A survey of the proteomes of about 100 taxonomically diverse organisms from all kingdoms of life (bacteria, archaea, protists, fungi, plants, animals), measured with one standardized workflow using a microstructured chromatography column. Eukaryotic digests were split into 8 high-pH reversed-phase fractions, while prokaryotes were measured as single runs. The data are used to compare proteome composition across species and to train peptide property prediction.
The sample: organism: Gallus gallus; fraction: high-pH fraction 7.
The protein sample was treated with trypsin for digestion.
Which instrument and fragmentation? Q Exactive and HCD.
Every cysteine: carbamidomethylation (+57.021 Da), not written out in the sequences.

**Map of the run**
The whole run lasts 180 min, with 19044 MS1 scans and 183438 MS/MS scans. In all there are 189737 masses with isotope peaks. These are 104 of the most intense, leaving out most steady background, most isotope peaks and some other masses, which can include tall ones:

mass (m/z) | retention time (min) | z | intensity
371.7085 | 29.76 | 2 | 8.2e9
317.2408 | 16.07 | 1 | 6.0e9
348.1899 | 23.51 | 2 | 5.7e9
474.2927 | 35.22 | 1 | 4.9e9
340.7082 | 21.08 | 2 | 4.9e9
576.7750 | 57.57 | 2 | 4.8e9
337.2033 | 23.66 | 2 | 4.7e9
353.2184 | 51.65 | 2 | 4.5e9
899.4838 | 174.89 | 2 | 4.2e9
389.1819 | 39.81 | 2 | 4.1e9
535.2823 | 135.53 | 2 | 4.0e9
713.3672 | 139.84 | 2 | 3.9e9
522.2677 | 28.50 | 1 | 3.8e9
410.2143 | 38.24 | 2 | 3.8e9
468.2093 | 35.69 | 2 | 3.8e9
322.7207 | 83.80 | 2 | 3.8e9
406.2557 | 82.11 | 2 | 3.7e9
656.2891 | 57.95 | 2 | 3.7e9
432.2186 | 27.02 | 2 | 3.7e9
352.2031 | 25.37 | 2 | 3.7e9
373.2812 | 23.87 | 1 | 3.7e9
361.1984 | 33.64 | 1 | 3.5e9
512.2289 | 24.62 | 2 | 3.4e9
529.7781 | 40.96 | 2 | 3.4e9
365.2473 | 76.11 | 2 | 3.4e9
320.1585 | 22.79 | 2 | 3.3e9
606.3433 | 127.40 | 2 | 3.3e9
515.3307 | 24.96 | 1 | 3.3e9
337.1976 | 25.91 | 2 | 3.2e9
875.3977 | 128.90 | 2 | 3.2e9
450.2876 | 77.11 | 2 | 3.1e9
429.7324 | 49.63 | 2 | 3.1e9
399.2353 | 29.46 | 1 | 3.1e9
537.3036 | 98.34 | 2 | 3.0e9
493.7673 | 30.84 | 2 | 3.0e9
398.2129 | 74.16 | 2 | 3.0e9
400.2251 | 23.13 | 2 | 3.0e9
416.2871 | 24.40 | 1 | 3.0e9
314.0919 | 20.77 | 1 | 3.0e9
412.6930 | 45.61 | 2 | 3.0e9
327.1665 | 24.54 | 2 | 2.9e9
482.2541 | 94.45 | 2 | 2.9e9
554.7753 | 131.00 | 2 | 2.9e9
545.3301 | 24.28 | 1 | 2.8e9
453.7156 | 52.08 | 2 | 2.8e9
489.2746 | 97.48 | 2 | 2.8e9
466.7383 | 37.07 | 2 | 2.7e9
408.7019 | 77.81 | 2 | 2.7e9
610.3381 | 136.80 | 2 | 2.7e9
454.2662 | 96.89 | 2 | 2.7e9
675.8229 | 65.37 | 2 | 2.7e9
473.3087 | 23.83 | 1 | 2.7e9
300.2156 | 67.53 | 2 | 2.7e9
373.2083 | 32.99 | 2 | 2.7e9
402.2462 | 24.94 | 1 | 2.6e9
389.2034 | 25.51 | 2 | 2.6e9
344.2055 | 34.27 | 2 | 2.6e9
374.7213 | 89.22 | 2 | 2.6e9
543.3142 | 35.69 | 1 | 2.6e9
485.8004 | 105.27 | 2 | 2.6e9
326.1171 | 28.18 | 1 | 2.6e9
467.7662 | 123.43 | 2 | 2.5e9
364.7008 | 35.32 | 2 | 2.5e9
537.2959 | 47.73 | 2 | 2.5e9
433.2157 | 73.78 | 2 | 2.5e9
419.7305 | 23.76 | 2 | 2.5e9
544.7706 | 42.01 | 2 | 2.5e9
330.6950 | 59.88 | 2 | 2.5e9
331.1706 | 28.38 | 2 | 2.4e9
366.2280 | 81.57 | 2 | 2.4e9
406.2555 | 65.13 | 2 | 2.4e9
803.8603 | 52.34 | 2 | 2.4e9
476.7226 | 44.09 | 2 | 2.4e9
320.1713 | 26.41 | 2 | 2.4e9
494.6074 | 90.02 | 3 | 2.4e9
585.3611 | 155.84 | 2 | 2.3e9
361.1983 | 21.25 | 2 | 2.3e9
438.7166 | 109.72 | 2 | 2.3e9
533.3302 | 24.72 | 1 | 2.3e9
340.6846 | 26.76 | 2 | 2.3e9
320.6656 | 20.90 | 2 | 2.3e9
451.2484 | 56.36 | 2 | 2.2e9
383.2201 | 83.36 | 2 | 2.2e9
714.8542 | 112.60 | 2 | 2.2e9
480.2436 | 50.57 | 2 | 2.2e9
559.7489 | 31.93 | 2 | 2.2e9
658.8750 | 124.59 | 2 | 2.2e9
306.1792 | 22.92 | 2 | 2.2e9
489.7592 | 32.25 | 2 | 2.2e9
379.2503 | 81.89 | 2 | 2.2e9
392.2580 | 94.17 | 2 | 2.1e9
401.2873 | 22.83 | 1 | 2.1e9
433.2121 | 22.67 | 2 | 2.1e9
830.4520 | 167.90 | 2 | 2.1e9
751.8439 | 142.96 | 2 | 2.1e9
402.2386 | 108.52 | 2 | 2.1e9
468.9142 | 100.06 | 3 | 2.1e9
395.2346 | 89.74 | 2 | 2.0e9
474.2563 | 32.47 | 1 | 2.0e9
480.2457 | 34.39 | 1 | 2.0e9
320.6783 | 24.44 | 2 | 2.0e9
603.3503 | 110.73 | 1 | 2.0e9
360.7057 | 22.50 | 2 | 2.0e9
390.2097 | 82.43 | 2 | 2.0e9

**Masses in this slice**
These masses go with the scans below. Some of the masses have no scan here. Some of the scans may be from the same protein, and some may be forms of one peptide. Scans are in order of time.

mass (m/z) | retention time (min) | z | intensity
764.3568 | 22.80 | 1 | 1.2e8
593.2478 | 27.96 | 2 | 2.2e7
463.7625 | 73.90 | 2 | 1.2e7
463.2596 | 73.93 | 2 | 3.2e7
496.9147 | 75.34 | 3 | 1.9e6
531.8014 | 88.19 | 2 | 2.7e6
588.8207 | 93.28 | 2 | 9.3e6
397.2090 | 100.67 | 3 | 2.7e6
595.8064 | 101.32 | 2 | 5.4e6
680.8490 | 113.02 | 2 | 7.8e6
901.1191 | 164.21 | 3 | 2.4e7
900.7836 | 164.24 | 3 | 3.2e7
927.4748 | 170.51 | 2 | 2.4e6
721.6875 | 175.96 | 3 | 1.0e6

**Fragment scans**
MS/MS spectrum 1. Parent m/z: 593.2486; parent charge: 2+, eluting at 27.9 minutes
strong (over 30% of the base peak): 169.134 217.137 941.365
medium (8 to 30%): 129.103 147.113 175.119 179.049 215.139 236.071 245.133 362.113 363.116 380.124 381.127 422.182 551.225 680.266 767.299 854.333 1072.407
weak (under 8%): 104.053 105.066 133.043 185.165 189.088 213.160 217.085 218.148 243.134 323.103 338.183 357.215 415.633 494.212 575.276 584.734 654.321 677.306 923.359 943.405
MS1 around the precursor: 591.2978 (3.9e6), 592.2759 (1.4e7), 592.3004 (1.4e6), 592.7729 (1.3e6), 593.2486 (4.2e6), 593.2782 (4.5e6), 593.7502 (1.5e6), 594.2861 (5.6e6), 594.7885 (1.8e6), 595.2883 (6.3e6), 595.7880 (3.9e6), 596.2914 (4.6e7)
Matches:
* LMSSSEESCR (99%)
Protein: Integrator complex subunit 1 (INTS1, A0A8V0Z496)
Interpreted peaks: 104.053 is immonium M, 133.043 is immonium C(cam), 175.119 is y1, 189.088 is internal SE-CO, 217.085 is internal SE, 217.137 is a2, 245.133 is b2, 422.182 is y3, 551.225 is y4, 584.734 is parent-NH3(2+), 680.266 is y5, 767.299 is y6, 854.333 is y7, 923.359 is y8-H2O, 941.365 is y8, 1072.407 is y9

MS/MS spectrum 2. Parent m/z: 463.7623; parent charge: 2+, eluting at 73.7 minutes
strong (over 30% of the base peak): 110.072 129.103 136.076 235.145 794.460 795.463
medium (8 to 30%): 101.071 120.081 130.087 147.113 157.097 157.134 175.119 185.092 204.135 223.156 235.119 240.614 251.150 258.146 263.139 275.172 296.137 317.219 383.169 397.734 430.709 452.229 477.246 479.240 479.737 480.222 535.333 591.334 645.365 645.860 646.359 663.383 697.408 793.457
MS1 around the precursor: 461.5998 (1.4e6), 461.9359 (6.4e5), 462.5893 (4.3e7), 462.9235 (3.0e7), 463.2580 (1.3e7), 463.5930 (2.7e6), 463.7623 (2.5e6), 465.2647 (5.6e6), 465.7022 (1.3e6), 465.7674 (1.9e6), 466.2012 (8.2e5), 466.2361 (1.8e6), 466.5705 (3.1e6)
Matches:
* YVQFIQK selected as M+1 (98%)
Protein: Integrator complex subunit 1 (INTS1, A0A8V0Z496)
Interpreted peaks: 101.071 is immonium Q, 120.081 is immonium F, 129.103 is y1-H2O, 130.087 is y1-NH3, 136.076 is immonium Y, 147.113 is y1, 235.145 is a2, 258.146 is y2-NH3, 263.139 is b2, 275.172 is y2, 646.359 is y5-NH3, 663.383 is y5

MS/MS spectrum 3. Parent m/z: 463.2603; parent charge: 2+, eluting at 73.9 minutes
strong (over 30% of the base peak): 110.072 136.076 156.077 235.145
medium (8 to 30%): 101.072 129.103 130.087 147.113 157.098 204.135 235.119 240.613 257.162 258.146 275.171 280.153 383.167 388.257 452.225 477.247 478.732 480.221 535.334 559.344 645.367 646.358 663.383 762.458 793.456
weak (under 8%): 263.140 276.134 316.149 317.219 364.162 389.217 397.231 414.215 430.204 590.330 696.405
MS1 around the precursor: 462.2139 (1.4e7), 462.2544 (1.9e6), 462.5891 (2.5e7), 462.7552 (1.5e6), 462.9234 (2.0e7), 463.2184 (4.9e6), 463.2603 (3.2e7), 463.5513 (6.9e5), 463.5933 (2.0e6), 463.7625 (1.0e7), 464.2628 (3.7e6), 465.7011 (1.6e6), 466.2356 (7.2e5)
Matches:
* YVQFIQK (98%)
Protein: Integrator complex subunit 1 (INTS1, A0A8V0Z496)
Interpreted peaks: 101.072 is immonium Q, 129.103 is y1-H2O, 130.087 is y1-NH3, 136.076 is immonium Y, 147.113 is y1, 235.145 is a2, 257.162 is y2-H2O, 258.146 is y2-NH3, 263.140 is b2, 275.171 is y2, 276.134 is internal QF, 388.257 is y3, 389.217 is internal QFI, 535.334 is y4, 646.358 is y5-NH3, 663.383 is y5, 762.458 is y6

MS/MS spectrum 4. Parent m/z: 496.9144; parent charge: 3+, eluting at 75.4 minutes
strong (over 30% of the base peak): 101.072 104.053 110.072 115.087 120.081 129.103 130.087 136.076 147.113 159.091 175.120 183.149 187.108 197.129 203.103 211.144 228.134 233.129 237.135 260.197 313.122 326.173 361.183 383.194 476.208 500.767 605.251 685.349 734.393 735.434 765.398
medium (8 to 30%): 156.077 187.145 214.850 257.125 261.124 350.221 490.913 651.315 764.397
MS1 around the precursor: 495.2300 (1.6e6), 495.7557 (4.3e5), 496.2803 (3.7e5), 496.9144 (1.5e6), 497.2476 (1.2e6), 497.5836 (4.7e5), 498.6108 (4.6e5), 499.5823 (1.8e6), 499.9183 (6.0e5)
Matches:
* QSSWTTLHQCIK (75%)
* another sequence or form (25%)
Protein: Integrator complex subunit 1 (INTS1, A0A8V0Z496), if the peptide is right
Interpreted peaks: 101.072 is a1, 110.072 is immonium H, 129.103 is y1-H2O, 130.087 is y1-NH3, 147.113 is y1, 159.091 is immonium W, 260.197 is y2, 490.913 is parent-H2O(3+), 500.767 is y8(2+), 685.349 is y5

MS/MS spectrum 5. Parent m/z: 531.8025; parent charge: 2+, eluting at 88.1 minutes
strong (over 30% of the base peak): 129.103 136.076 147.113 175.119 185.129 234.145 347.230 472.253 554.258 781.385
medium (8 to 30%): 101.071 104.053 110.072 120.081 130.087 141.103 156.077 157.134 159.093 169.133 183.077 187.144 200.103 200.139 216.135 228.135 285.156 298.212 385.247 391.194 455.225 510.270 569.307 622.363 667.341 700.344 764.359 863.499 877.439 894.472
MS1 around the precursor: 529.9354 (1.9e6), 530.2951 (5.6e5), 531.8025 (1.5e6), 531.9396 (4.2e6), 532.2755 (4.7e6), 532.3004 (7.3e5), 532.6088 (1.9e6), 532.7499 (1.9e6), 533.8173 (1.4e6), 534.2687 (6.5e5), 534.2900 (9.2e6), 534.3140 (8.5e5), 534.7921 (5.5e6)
Matches:
* AQVAQAFLSK (80%)
* another sequence or form (20%)
Interpreted peaks: 101.071 is immonium Q, 120.081 is immonium F, 129.103 is y1-H2O, 130.087 is y1-NH3, 147.113 is y1, 183.077 is b2-NH3, 200.103 is b2, 216.135 is y2-H2O, 234.145 is y2, 347.230 is y3, 569.307 is b6, 863.499 is y8

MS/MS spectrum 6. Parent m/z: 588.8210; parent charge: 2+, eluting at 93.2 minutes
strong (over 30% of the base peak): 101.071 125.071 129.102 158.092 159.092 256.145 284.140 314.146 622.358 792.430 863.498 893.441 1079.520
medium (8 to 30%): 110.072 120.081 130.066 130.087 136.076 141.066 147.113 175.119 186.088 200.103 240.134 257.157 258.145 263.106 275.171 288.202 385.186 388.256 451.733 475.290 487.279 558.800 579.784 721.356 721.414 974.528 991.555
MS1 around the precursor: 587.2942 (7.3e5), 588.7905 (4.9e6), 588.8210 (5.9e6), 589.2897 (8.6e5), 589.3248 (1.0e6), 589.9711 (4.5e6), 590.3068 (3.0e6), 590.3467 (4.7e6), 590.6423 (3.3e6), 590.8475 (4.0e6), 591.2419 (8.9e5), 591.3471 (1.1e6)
Matches:
* NAQAAVSFLQK (99%)
Protein: Integrator complex subunit 1 (INTS1, A0A8V0Z496)
Interpreted peaks: 101.071 is immonium Q, 120.081 is immonium F, 129.102 is y1-H2O, 130.087 is y1-NH3, 147.113 is y1, 158.092 is a2, 186.088 is b2, 258.145 is y2-NH3, 275.171 is y2, 314.146 is b3, 385.186 is b4, 388.256 is y3, 487.279 is y9-H2O(2+), 622.358 is y5, 863.498 is y8, 974.528 is y9-NH3, 991.555 is y9

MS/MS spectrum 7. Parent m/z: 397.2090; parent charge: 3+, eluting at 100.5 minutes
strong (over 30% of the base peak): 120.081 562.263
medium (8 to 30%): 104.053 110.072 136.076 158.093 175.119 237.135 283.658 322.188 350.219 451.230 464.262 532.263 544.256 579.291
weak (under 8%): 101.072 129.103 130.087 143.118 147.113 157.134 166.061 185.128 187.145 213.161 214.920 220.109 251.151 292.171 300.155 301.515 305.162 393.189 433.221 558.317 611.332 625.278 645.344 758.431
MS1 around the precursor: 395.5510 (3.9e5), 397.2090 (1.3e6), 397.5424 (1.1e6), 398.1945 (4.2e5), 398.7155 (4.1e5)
Matches:
* VHLNFQEFR (99%)
Protein: Integrator complex subunit 1 (INTS1, A0A8V0Z496)
Interpreted peaks: 101.072 is immonium Q, 110.072 is immonium H, 120.081 is immonium F, 158.093 is y1-NH3, 175.119 is y1, 237.135 is b2, 251.151 is internal HL, 305.162 is y2-NH3, 322.188 is y2, 350.219 is b3, 433.221 is y3-H2O, 451.230 is y3, 464.262 is b4, 562.263 is y4-NH3, 579.291 is y4, 611.332 is b5

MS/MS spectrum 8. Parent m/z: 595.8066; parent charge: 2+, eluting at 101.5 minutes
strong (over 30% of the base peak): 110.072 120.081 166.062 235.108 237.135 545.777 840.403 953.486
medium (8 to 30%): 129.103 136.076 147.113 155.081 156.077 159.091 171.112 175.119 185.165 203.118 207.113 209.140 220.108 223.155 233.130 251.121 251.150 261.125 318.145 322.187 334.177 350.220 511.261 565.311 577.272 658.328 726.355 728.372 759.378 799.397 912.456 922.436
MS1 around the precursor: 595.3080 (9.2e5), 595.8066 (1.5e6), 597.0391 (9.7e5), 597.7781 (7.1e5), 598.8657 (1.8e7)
Matches:
* VHLNFQEFR selected as M+1 (90%)
Protein: Integrator complex subunit 1 (INTS1, A0A8V0Z496)
Interpreted peaks: 110.072 is immonium H, 120.081 is immonium F, 175.119 is y1, 209.140 is a2, 223.155 is internal HL-CO, 237.135 is b2, 251.150 is internal HL, 322.187 is y2, 350.220 is b3, 545.777 is y8(2+), 726.355 is y5, 840.403 is y6, 953.486 is y7

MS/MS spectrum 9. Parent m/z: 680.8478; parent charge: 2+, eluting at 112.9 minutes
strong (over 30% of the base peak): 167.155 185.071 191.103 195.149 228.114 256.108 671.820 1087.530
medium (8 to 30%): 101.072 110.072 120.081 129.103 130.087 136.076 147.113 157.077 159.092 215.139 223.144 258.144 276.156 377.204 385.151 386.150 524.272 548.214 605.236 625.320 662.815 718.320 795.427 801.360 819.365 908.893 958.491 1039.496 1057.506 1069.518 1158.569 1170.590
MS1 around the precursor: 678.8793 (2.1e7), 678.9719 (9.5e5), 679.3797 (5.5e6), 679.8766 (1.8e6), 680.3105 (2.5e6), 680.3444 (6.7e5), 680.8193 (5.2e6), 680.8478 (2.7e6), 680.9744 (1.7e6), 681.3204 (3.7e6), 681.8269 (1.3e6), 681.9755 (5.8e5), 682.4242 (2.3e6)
Matches:
* GATGGQTFHSLLTA (60%)
* another sequence or form (40%)
Protein: Integrator complex subunit 1 (INTS1, A0A8V0Z496), if the peptide is right
Interpreted peaks: 101.072 is a2, 110.072 is immonium H, 120.081 is immonium F, 191.103 is y2, 1039.496 is b11-H2O, 1057.506 is b11, 1170.590 is b12

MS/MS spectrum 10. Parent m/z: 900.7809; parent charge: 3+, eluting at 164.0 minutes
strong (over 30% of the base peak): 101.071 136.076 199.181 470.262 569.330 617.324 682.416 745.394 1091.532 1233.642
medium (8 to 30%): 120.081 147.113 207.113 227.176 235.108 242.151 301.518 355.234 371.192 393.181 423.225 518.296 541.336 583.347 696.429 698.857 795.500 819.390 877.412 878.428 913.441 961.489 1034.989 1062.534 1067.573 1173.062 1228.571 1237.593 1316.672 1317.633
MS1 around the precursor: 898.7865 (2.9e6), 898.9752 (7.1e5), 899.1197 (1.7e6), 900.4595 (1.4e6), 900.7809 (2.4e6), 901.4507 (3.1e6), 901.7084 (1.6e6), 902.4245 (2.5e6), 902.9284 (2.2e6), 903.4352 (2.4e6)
Matches:
* LLQYLDQAVSHDPQTLEQNIMDK selected as M+1 (90%)
Protein: Integrator complex subunit 1 (INTS1, A0A8V0Z496)
Interpreted peaks: 101.071 is immonium Q, 136.076 is immonium Y, 147.113 is y1, 199.181 is a2, 227.176 is b2, 355.234 is b3, 371.192 is internal LEQ, 393.181 is y3, 518.296 is b4, 819.390 is y14-H2O(2+), 877.412 is y7, 913.441 is y16(2+), 1034.989 is y18(2+), 1091.532 is y9, 1173.062 is y20(2+), 1228.571 is y21-NH3(2+), 1316.672 is y11

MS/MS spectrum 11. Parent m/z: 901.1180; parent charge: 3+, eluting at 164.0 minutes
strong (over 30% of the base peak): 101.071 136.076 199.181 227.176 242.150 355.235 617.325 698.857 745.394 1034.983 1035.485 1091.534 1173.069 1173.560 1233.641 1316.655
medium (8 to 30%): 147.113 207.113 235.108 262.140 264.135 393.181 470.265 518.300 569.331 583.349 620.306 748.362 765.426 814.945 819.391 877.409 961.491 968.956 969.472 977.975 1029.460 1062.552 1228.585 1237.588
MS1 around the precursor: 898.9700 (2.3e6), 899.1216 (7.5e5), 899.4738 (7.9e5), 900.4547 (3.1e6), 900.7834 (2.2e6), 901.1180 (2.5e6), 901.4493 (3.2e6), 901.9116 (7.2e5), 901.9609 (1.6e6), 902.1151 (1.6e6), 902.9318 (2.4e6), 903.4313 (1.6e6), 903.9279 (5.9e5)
Matches:
* LLQYLDQAVSHDPQTLEQNIMDK selected as M+2 (95%)
Protein: Integrator complex subunit 1 (INTS1, A0A8V0Z496)
Interpreted peaks: 101.071 is immonium Q, 136.076 is immonium Y, 147.113 is y1, 199.181 is a2, 227.176 is b2, 242.150 is internal LQ, 262.140 is y2, 355.235 is b3, 393.181 is y3, 518.300 is b4, 620.306 is y5, 748.362 is y6, 819.391 is y14-H2O(2+), 877.409 is y7, 968.956 is y17-NH3(2+), 1034.983 is y18(2+), 1035.485 is y18(2+) 13C, 1091.534 is y9, 1173.069 is y20(2+), 1228.585 is y21-NH3(2+), 1316.655 is y11

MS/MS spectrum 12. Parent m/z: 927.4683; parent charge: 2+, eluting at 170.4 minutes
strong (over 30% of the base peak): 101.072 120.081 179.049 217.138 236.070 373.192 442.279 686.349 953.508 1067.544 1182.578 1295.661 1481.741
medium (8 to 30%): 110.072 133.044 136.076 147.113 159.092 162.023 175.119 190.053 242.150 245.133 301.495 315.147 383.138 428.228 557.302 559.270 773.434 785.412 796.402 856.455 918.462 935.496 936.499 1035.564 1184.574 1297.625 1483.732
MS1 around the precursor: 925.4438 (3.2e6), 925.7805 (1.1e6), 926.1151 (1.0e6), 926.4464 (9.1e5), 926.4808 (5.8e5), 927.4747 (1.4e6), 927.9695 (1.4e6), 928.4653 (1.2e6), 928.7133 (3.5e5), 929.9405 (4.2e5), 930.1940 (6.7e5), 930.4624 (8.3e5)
Matches:
* MLQWLDNPAVEDGPLR (99%)
Protein: Integrator complex subunit 1 (INTS1, A0A8V0Z496)
Interpreted peaks: 101.072 is immonium Q, 159.092 is immonium W, 175.119 is y1, 217.138 is a2, 242.150 is internal LQ, 245.133 is b2, 315.147 is internal QW, 373.192 is b3, 428.228 is internal LQW, 442.279 is y4, 557.302 is y5, 559.270 is b4, 686.349 is y6, 785.412 is y7, 796.402 is y14-H2O(2+), 856.455 is y8, 918.462 is parent-H2O(2+), 935.496 is y9-H2O, 953.508 is y9, 1067.544 is y10, 1182.578 is y11, 1295.661 is y12, 1297.625 is b11, 1481.741 is y13

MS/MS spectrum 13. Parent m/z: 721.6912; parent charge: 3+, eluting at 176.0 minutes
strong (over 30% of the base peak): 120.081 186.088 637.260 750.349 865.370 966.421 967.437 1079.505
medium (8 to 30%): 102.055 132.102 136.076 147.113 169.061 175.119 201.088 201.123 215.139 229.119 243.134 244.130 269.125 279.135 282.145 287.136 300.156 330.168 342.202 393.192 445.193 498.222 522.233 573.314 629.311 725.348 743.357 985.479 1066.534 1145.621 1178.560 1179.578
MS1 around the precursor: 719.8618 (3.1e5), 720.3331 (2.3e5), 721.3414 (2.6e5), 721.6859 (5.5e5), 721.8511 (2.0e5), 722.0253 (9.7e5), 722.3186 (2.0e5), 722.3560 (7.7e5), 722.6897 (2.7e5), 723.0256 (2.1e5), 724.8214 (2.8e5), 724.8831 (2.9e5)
Matches:
* GQTVEDILEVLTDIDEMSR (99%)
Protein: Integrator complex subunit 1 (INTS1, A0A8V0Z496)
Interpreted peaks: 102.055 is immonium E, 169.061 is b2-NH3, 175.119 is y1, 186.088 is b2, 201.123 is internal TV, 215.139 is internal LT, 229.119 is internal VE, 243.134 is internal LE, 269.125 is b3-H2O, 287.136 is b3, 330.168 is internal TVE, 342.202 is internal DIL, 393.192 is y3, 445.193 is internal TVED, 498.222 is b5-NH3, 522.233 is y4, 637.260 is y5, 725.348 is b7-H2O, 743.357 is b7, 750.349 is y6, 865.370 is y7, 966.421 is y8, 985.479 is b9, 1066.534 is b10-H2O, 1079.505 is y9, 1178.560 is y10

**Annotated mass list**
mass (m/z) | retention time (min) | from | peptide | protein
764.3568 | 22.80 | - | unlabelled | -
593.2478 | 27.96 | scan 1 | LMSSSEESCR | INTS1
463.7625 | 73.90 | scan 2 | YVQFIQK selected as M+1 | INTS1
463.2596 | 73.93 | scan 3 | YVQFIQK | INTS1
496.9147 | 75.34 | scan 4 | QSSWTTLHQCIK (uncertain) | INTS1, if the peptide is right
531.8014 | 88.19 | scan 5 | AQVAQAFLSK (uncertain) | -
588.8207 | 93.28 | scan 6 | NAQAAVSFLQK | INTS1
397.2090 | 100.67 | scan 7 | VHLNFQEFR | INTS1
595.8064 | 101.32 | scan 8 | VHLNFQEFR selected as M+1 | INTS1
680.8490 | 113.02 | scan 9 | GATGGQTFHSLLTA (uncertain) | INTS1, if the peptide is right
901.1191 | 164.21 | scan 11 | LLQYLDQAVSHDPQTLEQNIMDK selected as M+2 | INTS1
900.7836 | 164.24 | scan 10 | LLQYLDQAVSHDPQTLEQNIMDK selected as M+1 | INTS1
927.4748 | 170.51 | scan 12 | MLQWLDNPAVEDGPLR | INTS1
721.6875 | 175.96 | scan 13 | GQTVEDILEVLTDIDEMSR | INTS1

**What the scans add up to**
- Scans 1, 2, 3, 6, 7, 8, 10, 11, 12 and 13: 7 peptides of Integrator complex subunit 1 (INTS1, A0A8V0Z496). These scans cover residues 1261-1283, 1463-1478, 1889-1897, 1956-1962, 1967-1977, 2054-2072 and 2088-2097 of its 2187 residues. Scans 4 and 9 may belong here too.